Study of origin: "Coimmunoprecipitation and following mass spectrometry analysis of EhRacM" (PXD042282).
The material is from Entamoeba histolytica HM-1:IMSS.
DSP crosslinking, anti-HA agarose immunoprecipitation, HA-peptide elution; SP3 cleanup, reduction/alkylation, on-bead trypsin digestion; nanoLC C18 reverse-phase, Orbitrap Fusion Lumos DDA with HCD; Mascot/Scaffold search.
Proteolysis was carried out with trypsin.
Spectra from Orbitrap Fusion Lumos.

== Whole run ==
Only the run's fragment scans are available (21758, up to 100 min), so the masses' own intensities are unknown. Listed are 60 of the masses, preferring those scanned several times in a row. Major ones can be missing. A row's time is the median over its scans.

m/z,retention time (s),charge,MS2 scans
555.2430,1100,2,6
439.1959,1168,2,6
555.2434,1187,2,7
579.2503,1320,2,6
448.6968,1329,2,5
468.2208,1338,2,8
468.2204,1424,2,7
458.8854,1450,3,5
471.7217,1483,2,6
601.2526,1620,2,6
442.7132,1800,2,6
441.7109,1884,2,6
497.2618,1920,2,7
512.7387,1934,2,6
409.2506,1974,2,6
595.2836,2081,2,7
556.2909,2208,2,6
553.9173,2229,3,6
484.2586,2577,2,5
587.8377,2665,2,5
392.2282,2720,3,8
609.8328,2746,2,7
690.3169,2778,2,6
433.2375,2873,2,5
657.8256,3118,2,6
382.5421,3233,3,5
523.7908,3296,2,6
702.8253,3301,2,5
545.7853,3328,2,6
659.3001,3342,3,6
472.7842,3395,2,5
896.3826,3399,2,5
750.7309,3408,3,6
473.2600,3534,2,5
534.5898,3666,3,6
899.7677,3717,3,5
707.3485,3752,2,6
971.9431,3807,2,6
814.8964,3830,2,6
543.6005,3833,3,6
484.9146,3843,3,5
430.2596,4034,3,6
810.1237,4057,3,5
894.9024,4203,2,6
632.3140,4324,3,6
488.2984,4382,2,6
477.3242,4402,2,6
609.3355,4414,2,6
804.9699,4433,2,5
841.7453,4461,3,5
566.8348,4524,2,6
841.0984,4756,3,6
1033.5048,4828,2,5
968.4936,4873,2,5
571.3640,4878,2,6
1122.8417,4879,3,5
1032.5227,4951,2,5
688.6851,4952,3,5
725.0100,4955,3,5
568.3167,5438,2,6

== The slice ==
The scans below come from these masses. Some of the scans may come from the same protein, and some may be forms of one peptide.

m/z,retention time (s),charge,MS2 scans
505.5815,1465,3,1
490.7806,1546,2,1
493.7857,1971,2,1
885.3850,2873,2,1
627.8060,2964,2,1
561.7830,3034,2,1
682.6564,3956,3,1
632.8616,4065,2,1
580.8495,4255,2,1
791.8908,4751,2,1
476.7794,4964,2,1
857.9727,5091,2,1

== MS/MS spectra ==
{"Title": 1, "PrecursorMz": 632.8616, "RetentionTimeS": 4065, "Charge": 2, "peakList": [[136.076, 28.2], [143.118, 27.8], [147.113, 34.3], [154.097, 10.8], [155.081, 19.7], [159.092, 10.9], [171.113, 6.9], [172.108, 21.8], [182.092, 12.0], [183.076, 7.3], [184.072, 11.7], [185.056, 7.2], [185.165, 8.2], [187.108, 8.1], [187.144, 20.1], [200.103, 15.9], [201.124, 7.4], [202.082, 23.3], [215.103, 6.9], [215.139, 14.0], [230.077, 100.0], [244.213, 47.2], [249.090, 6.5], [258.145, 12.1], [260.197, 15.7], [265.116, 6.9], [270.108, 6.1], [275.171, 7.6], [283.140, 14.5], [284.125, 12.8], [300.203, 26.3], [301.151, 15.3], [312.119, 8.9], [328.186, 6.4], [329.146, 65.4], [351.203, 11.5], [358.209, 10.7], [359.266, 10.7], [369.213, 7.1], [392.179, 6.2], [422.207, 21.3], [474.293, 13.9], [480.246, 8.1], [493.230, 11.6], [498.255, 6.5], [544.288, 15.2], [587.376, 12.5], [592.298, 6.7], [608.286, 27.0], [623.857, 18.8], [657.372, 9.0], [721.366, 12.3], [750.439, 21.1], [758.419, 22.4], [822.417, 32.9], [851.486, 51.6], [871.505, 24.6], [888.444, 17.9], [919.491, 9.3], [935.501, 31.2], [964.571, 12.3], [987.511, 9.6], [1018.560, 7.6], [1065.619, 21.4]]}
Peak labels: 147.11 is y1 +K; 260.20 is y2 +L; 359.27 is y3 +V; 474.29 is y4 +D; 587.38 is y5 +I; 750.44 is y6 +Y; 851.49 is y7 +T; 964.57 is y8 +I; 1065.62 is y9 +T; 200.10 is b2 +QA; 301.15 is b3 +T; 182.09 is b2-H2O; 183.08 is b2-NH3; 283.14 is b3-H2O; 284.13 is b3-NH3; 498.26 is b5-NH3; 888.44 is b8-H2O; 987.51 is b9-H2O; 172.11 is a2; 623.86 is parent-H2O^2+; 328.19 is internal-IDV; 392.18 is internal-YID; 493.23 is internal-TYID; 136.08 is Imm-Y
Ranking: {"QATITYIDVLK": "99%"}
Source protein: Protein kinase, putative (EHI_158590, C4M7G3)
Likely interfering peptide: NDVLTLWM[+15.9949]QK, 2+, precursor 632.32. Ions: 230.08 is b2; 275.17 is y2; 329.15 is b3; 422.21 is y3; 608.29 is y4; 721.37 is y5; 822.42 is y6; 935.50 is y7

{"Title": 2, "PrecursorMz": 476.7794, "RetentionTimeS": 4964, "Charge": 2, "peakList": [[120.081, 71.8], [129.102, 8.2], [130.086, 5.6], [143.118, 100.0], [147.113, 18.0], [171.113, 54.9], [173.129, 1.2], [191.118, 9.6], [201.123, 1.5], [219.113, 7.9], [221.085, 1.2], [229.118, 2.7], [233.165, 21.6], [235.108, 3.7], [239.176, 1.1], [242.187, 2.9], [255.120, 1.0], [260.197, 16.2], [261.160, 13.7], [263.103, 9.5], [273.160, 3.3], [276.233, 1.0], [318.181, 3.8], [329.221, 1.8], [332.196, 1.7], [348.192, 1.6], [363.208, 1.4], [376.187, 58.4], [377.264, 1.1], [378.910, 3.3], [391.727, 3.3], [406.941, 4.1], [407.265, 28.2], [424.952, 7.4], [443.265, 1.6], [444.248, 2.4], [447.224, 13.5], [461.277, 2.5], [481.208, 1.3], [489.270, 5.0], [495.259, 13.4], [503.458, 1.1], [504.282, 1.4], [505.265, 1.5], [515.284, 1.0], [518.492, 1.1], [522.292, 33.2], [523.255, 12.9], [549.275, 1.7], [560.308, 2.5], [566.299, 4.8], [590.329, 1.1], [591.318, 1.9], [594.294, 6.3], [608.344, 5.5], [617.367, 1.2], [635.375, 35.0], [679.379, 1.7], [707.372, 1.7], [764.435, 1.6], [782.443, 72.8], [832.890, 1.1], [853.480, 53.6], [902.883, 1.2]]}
Peak labels: 147.11 is y1 +K; 260.20 is y2 +L; 407.27 is y3 +F; 522.29 is y4 +D; 635.38 is y5 +L; 782.44 is y6 +F; 391.73 is y6^2+; 853.48 is y7 +A; 171.11 is b2 +VA; 318.18 is b3 +F; 129.10 is y1-H2O; 130.09 is y1-NH3; 242.19 is y2-H2O; 504.28 is y4-H2O; 505.27 is y4-NH3; 617.37 is y5-H2O; 764.44 is y6-H2O; 143.12 is a2; 191.12 is internal-AF-CO; 201.12 is internal-LD-CO; 219.11 is internal-AF; 229.12 is internal-LD; 233.17 is internal-FL-CO; 235.11 is internal-DF-CO; 261.16 is internal-FL; 263.10 is internal-DF; 332.20 is internal-AFL; 376.19 is internal-FLD; 447.22 is internal-AFLD; 489.27 is internal-LDFL; 523.26 is internal-FLDF; 120.08 is Imm-F
Ranking: {"VAFLDFLK": "99%"}
Source protein: Protein kinase, putative (EHI_158590, C4M7G3)

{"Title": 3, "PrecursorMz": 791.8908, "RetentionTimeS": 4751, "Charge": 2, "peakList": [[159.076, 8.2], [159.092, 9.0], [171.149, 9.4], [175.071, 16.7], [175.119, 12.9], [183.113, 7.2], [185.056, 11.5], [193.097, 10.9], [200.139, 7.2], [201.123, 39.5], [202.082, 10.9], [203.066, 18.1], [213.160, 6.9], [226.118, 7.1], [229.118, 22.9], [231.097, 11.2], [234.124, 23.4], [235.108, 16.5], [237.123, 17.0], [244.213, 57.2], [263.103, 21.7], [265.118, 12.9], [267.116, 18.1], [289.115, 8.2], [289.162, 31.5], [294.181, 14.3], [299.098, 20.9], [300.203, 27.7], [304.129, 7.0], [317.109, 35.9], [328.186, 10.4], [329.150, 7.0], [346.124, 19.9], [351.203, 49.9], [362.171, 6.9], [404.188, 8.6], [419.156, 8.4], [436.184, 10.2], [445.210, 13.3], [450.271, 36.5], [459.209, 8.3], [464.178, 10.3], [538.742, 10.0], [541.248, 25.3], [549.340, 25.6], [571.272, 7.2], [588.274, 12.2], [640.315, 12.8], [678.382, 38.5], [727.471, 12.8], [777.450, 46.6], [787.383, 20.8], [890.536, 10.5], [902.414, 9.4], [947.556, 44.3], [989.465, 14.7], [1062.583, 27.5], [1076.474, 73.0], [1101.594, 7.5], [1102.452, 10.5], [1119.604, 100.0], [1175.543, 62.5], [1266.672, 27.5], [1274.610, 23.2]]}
Peak labels: 294.18 is y2 +FK; 351.20 is y3 +G; 450.27 is y4 +V; 549.34 is y5 +V; 678.38 is y6 +E; 777.45 is y7 +V; 890.54 is y8 +L; 947.56 is y9 +G; 1062.58 is y10 +D; 1119.60 is y11 +G; 1266.67 is y12 +F; 203.07 is b2 +DS; 317.11 is b3 +N; 464.18 is b4 +F; 1101.59 is y11-H2O; 185.06 is b2-H2O; 299.10 is b3-H2O; 175.07 is a2; 289.12 is a3; 436.18 is a4; 201.12 is internal-VE-CO; 202.08 is internal-SN; 213.16 is internal-LV; 229.12 is internal-VE; 328.19 is internal-VEV
Ranking: {"DSNFGDGLVEVVGFK": "99%"}
Source protein: Diacylglycerol kinase (EHI_153440, C4LSD5)

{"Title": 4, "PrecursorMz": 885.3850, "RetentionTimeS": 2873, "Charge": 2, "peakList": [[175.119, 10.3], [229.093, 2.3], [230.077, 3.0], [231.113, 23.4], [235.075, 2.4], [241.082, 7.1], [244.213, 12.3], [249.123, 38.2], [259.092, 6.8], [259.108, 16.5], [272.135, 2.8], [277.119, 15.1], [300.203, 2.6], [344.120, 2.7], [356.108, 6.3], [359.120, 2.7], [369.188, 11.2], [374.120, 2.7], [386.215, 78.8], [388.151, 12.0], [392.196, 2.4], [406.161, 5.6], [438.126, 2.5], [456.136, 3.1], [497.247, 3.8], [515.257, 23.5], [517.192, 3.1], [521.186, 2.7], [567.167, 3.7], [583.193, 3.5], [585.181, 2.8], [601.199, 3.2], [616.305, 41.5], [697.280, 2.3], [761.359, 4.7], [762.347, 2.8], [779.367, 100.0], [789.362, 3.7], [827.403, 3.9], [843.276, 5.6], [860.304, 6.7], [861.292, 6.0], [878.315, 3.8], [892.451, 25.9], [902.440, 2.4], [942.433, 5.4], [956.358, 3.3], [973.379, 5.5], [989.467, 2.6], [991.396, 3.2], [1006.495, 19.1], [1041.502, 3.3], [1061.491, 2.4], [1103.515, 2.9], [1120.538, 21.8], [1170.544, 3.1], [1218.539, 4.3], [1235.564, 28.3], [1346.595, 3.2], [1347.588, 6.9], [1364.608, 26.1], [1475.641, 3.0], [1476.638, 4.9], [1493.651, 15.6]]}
Peak labels: 175.12 is y1 +R; 386.22 is y3 +PN; 515.26 is y4 +E; 616.31 is y5 +T; 779.37 is y6 +Y; 892.45 is y7 +I; 1006.50 is y8 +N; 1120.54 is y9 +N; 1235.56 is y10 +D; 1364.61 is y11 +E; 1493.65 is y12 +E; 277.12 is b2 +EF; 406.16 is b3 +E; 878.32 is b7; 991.40 is b8 +I; 272.14 is y2-NH3; 369.19 is y3-NH3; 497.25 is y4-H2O; 761.36 is y6-H2O; 762.35 is y6-NH3; 989.47 is y8-NH3; 1103.52 is y9-NH3; 1218.54 is y10-NH3; 1346.60 is y11-H2O; 1347.59 is y11-NH3; 1475.64 is y12-H2O; 259.11 is b2-H2O; 388.15 is b3-H2O; 517.19 is b4-H2O; 860.30 is b7-H2O; 861.29 is b7-NH3; 249.12 is a2; 229.09 is internal-NN; 230.08 is internal-DN; 241.08 is internal-EE-H2O; 259.09 is internal-EE; 344.12 is internal-DNN; 356.11 is internal-EED-H2O; 359.12 is internal-EDN; 374.12 is internal-EED; 521.19 is internal-FEED; 1476.64 is y12-H2O isotope
Ranking: {"EFEEDNNIYTEPNR": "99%"}
Source protein: Protein kinase, putative (EHI_158590, C4M7G3)

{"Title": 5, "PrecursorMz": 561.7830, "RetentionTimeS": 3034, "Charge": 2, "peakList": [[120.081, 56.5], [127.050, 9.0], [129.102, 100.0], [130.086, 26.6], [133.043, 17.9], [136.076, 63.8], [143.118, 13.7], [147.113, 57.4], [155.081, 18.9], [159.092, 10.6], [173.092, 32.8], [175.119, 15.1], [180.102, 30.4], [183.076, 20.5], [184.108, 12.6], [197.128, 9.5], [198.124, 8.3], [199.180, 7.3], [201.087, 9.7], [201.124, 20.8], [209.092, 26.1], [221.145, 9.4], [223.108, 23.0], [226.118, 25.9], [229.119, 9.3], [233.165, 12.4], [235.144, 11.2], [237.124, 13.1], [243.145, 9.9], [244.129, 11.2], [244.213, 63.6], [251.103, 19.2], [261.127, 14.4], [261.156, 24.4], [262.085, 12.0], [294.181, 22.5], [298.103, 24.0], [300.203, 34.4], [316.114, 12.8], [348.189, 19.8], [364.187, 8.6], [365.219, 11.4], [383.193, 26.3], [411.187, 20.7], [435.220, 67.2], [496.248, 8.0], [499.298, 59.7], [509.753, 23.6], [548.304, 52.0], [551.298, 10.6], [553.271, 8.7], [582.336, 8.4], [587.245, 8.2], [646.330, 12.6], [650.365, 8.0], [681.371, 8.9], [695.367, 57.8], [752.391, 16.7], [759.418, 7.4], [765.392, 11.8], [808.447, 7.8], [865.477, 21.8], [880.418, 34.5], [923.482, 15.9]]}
Peak labels: 147.11 is y1 +K; 294.18 is y2 +F; 365.22 is y3 +A; 551.30 is y4 +W; 650.37 is y5 +V; 765.39 is y6 +D; 880.42 is y7 +D; 243.15 is b2 +NK; 129.10 is y1-H2O; 130.09 is y1-NH3; 348.19 is y3-NH3; 496.25 is y8-NH3^2+; 226.12 is b2-NH3; 553.27 is parent-NH3^2+; 120.08 is Imm-F; 159.09 is Imm-W
Ranking: {"NKDDVWAFK": "99%"}
Source protein: Protein kinase, putative (EHI_158590, C4M7G3)

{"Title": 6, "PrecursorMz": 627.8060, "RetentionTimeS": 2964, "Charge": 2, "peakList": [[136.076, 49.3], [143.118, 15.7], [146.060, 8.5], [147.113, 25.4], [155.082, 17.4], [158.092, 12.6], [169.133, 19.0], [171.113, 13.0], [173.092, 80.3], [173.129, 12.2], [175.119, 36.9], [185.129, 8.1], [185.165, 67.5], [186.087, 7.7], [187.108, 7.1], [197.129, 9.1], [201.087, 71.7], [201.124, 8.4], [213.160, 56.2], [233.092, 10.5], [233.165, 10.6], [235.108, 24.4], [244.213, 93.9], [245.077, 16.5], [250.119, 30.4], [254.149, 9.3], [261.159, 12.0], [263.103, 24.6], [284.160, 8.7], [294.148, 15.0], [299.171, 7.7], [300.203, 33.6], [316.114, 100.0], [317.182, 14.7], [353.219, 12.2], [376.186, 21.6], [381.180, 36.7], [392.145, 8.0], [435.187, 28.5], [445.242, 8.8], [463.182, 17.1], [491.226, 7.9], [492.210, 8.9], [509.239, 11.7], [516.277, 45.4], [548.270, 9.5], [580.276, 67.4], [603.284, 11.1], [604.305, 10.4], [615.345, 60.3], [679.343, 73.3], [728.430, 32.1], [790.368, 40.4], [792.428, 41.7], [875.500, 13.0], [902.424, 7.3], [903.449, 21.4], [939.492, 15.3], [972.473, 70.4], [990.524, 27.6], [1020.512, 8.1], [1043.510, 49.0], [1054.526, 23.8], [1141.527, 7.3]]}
Peak labels: 147.11 is y1 +K; 294.15 is y2 +M[+15.9949]; 381.18 is y3 +S; 509.24 is y4 +Q; 580.28 is y5 +A; 679.34 is y6 +V; 792.43 is y7 +L; 939.49 is y8 +F; 1054.53 is y9 +D; 201.09 is b2 +AE; 316.11 is b3 +D; 463.18 is b4 +F; 317.18 is y3-CH4SO; 445.24 is y4-CH4SO; 491.23 is y4-H2O; 492.21 is y4-NH3; 516.28 is y5-CH4SO; 615.35 is y6-CH4SO; 728.43 is y7-CH4SO; 875.50 is y8-CH4SO; 990.52 is y9-CH4SO; 173.09 is a2; 435.19 is a4; 299.17 is internal-VAQ; 376.19 is internal-DFL; 392.15 is internal-EDF
Ranking: {"AEDFLVAQSM[+15.9949]K": "99%"}
Source protein: Protein kinase, putative (EHI_158590, C4M7G3)

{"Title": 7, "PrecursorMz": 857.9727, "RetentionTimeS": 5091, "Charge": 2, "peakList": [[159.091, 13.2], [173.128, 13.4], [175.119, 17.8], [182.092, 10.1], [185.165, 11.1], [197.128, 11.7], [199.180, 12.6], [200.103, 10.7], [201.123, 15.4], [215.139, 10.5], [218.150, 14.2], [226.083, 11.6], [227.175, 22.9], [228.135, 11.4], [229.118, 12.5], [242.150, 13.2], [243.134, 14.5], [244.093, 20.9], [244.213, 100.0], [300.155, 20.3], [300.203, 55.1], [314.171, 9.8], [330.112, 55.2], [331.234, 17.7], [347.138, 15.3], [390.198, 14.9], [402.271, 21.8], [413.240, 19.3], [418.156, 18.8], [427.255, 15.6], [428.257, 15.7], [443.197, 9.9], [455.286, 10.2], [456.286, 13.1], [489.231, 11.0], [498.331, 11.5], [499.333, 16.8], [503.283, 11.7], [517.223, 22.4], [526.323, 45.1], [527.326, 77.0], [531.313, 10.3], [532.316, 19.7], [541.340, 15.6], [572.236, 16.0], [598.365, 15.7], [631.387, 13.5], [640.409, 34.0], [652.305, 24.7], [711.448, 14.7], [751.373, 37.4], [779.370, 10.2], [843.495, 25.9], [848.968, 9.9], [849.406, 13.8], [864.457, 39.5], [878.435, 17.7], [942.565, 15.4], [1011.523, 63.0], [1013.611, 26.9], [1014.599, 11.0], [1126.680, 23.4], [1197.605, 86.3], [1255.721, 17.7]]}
Peak labels: 390.20 is y3 +NEK; 503.28 is y4 +L; 843.50 is y7 +LQV; 942.57 is y8 +V; 1013.61 is y9 +A; 1126.68 is y10 +I; 1255.72 is y11 +E; 200.10 is b2 +QA; 347.14 is b3 +M[+15.9949]; 413.24 is y7-H2O^2+; 182.09 is b2-H2O; 330.11 is b3-NH3; 443.20 is b4-NH3; 572.24 is b5-NH3; 848.97 is parent-H2O^2+
Ranking: {"QAM[+15.9949]LEIAVLQVLNEK": "99%"}
Source protein: Protein kinase, putative (EHI_158590, C4M7G3)

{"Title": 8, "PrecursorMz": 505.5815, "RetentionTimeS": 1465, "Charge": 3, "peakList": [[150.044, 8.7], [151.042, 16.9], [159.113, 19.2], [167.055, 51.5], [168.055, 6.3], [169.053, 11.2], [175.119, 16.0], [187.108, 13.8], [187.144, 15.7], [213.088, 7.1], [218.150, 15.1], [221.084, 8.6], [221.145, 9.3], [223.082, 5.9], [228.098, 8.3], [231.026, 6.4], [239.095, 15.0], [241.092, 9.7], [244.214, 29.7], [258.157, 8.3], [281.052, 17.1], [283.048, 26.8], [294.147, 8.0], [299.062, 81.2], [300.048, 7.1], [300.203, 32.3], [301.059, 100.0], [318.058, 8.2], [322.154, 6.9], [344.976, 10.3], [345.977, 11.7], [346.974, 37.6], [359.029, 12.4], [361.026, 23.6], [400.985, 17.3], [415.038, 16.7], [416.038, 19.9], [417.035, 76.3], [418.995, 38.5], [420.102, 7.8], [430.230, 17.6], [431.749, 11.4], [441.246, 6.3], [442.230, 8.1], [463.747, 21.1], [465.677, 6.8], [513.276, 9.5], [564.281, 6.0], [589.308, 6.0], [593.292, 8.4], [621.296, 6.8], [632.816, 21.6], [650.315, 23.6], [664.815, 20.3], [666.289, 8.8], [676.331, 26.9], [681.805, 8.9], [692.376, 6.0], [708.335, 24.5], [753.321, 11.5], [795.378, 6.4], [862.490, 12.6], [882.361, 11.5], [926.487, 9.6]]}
Peak labels: 175.12 is y1 +R; 322.15 is y2 +M[+15.9949]; 564.28 is y4 +LE; 692.38 is y5 +K; 926.49 is y7 +PH; 463.75 is y7^2+; 621.30 is y10^2+ +ADE; 664.82 is y11^2+ +S; 708.34 is y12^2+ +S; 187.11 is b2 +VS; 258.16 is y2-CH4SO; 862.49 is y7-CH4SO; 431.75 is y7-CH4SO^2+; 632.82 is y11-CH4SO^2+; 676.33 is y12-CH4SO^2+; 159.11 is a2
Ranking: {"VSSADEPHKLEM[+15.9949]R": "90%"}
Source protein: Protein kinase, putative (EHI_158590, C4M7G3)

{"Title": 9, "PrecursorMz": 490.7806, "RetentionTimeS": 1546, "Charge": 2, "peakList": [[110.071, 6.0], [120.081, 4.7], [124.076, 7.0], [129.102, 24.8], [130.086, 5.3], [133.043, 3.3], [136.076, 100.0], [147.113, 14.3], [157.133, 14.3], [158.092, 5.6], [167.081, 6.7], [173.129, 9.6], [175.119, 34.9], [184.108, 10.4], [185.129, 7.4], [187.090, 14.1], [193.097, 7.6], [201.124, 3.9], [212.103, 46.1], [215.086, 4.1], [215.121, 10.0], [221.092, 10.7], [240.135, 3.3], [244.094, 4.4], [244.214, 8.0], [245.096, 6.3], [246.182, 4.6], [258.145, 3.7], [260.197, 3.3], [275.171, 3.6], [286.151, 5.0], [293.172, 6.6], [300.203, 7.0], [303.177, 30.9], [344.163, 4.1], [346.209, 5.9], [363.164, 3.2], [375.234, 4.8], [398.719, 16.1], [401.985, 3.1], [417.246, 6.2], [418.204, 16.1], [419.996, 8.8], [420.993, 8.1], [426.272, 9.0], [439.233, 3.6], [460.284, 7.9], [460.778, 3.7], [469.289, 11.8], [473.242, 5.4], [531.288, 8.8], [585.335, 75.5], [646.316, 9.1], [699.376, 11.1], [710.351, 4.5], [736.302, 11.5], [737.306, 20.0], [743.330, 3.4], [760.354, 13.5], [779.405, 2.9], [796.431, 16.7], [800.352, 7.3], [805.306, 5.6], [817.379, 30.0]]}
Peak labels: 147.11 is y1 +K; 275.17 is y2 +Q; 346.21 is y3 +A; 417.25 is y4 +A; 585.34 is y6 +PA; 293.17 is y6^2+; 699.38 is y7 +N; 796.43 is y8 +P; 398.72 is y8^2+; 185.13 is b2 +IA; 129.10 is y1-H2O; 130.09 is y1-NH3; 258.15 is y2-NH3; 779.41 is y8-NH3; 157.13 is a2; 240.14 is internal-PAA; 439.23 is internal-PAAAQ
Ranking: {"IAPNPAAAQK": "99%"}
Source protein: Protein kinase, putative (EHI_158590, C4M7G3)
Likely interfering peptide: YGNDIDQR, 2+, precursor 490.73. Ions: 175.12 is y1; 221.09 is b2; 303.18 is y2; 418.20 is y3; 531.29 is y4; 646.32 is y5; 760.35 is y6; 817.38 is y7

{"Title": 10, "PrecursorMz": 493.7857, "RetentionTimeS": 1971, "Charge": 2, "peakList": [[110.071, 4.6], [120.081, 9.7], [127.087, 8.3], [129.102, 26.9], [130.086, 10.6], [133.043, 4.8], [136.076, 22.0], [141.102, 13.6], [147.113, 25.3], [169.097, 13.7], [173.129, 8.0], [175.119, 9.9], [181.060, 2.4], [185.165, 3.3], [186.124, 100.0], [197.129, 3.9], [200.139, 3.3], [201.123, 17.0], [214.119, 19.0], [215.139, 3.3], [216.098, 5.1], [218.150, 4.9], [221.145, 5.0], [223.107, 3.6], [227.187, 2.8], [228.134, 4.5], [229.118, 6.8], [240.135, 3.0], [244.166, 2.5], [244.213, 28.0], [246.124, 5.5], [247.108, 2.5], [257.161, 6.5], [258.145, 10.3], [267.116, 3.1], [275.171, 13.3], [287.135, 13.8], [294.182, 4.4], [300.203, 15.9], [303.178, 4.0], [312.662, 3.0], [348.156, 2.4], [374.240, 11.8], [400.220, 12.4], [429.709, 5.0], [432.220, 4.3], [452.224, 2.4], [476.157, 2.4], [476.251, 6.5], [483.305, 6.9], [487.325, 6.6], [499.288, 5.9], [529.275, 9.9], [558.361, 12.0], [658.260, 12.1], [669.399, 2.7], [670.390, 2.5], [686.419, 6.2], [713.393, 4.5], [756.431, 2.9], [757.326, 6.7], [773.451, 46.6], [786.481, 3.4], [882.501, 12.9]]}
Peak labels: 147.11 is y1 +K; 275.17 is y2 +Q; 374.24 is y3 +V; 487.33 is y4 +L; 244.17 is y4^2+; 558.36 is y5 +A; 686.42 is y6 +Q; 773.45 is y7 +S; 214.12 is b2 +NV; 129.10 is y1-H2O; 130.09 is y1-NH3; 257.16 is y2-H2O; 258.15 is y2-NH3; 669.40 is y6-NH3; 756.43 is y7-NH3; 186.12 is a2; 200.14 is internal-VQ-CO; 216.10 is internal-SQ; 228.13 is internal-VQ; 287.14 is internal-SQA; 400.22 is internal-SQAL
Ranking: {"NVSQALVQK": "99%"}
Source protein: Diacylglycerol kinase (EHI_153440, C4LSD5)

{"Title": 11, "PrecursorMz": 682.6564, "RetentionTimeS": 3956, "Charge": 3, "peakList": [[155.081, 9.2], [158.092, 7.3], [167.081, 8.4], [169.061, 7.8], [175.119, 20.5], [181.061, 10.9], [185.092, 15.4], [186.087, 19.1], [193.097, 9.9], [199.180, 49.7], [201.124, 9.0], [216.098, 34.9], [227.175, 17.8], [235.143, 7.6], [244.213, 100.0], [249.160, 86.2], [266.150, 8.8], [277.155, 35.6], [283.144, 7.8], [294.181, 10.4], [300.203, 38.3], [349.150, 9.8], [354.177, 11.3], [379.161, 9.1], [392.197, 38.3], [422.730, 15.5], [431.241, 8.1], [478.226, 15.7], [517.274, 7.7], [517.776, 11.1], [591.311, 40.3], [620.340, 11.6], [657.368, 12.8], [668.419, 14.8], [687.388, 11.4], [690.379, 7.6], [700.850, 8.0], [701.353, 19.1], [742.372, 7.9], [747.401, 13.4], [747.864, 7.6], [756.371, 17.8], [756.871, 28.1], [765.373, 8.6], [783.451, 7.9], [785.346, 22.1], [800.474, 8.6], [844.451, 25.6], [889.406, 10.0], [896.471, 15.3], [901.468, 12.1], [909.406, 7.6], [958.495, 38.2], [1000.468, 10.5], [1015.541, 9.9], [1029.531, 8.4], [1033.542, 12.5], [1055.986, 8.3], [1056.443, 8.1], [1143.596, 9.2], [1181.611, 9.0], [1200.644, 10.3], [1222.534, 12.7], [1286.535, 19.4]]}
Peak labels: 294.18 is y2 +FK; 431.24 is y3 +H; 354.18 is y5^2+ +EF; 909.41 is y7 +DS; 1056.44 is y8 +M[+15.9949]; 1286.54 is y10 +TE; 785.35 is y13^2+ +PSV; 277.16 is b2 +YI; 1222.53 is y10-CH4SO; 249.16 is a2
Ranking: {"YILSPSVTEM[+15.9949]DSEFHFK": "99%"}
Source protein: Diacylglycerol kinase (EHI_153440, C4LSD5)

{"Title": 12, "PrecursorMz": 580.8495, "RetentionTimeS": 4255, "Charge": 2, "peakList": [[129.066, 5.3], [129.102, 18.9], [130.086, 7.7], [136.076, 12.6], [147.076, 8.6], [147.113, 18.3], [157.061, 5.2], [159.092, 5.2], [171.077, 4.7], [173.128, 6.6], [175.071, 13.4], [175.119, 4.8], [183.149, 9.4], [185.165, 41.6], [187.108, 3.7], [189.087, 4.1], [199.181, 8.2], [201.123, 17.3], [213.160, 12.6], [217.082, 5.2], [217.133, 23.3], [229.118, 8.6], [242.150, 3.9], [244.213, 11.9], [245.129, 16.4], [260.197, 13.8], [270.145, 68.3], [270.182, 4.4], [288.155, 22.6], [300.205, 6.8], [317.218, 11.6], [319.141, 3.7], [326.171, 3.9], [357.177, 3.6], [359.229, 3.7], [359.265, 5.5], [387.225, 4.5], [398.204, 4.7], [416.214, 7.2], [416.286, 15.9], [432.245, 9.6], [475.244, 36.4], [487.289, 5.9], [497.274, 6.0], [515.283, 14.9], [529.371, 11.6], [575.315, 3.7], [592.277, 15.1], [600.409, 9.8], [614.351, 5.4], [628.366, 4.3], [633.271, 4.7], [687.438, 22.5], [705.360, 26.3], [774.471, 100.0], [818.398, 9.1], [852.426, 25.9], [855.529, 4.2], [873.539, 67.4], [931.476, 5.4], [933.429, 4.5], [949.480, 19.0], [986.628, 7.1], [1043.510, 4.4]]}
Peak labels: 147.11 is y1 +K; 260.20 is y2 +L; 359.27 is y3 +V; 416.29 is y4 +G; 529.37 is y5 +L; 600.41 is y6 +A; 687.44 is y7 +S; 774.47 is y8 +S; 873.54 is y9 +V; 986.63 is y10 +I; 175.07 is b2 +SS; 288.16 is b3 +I; 387.23 is b4 +V; 129.10 is y1-H2O; 130.09 is y1-NH3; 855.53 is y9-H2O; 157.06 is b2-H2O; 270.15 is b3-H2O; 147.08 is a2; 359.23 is a4; 173.13 is internal-SI-CO; 185.17 is internal-IV-CO; 187.11 is internal-VS; 201.12 is internal-SI; 213.16 is internal-IV; 242.15 is internal-ALG; 270.18 is internal-LGV
Ranking: {"SSIVSSALGVLK": "99%"}
Source protein: Diacylglycerol kinase (EHI_153440, C4LSD5)

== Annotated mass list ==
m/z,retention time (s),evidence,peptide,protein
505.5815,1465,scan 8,VSSADEPHKLEM[+15.9949]R,"Protein kinase, putative (C4M7G3)"
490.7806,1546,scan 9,IAPNPAAAQK,"Protein kinase, putative (C4M7G3)"
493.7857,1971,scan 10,NVSQALVQK,Diacylglycerol kinase (C4LSD5)
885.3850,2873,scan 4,EFEEDNNIYTEPNR,"Protein kinase, putative (C4M7G3)"
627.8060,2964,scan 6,AEDFLVAQSM[+15.9949]K,"Protein kinase, putative (C4M7G3)"
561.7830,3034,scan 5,NKDDVWAFK,"Protein kinase, putative (C4M7G3)"
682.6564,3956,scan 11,YILSPSVTEM[+15.9949]DSEFHFK,Diacylglycerol kinase (C4LSD5)
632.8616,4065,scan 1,QATITYIDVLK,"Protein kinase, putative (C4M7G3)"
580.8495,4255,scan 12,SSIVSSALGVLK,Diacylglycerol kinase (C4LSD5)
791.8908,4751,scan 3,DSNFGDGLVEVVGFK,Diacylglycerol kinase (C4LSD5)
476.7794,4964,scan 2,VAFLDFLK,"Protein kinase, putative (C4M7G3)"
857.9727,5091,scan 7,QAM[+15.9949]LEIAVLQVLNEK,"Protein kinase, putative (C4M7G3)"

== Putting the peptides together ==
- Scans 1, 2, 4, 5, 6, 7, 8 and 9: 8 peptides of Protein kinase, putative (EHI_158590, C4M7G3). These scans cover residues 51-61, 163-177, 367-375, 379-392, 411-431, 489-498 and 616-626 of its 675 residues.
- Scans 3, 10, 11 and 12: 4 peptides of Diacylglycerol kinase (EHI_153440, C4LSD5). These scans cover residues 117-128, 222-238, 357-365 and 488-502 of its 567 residues.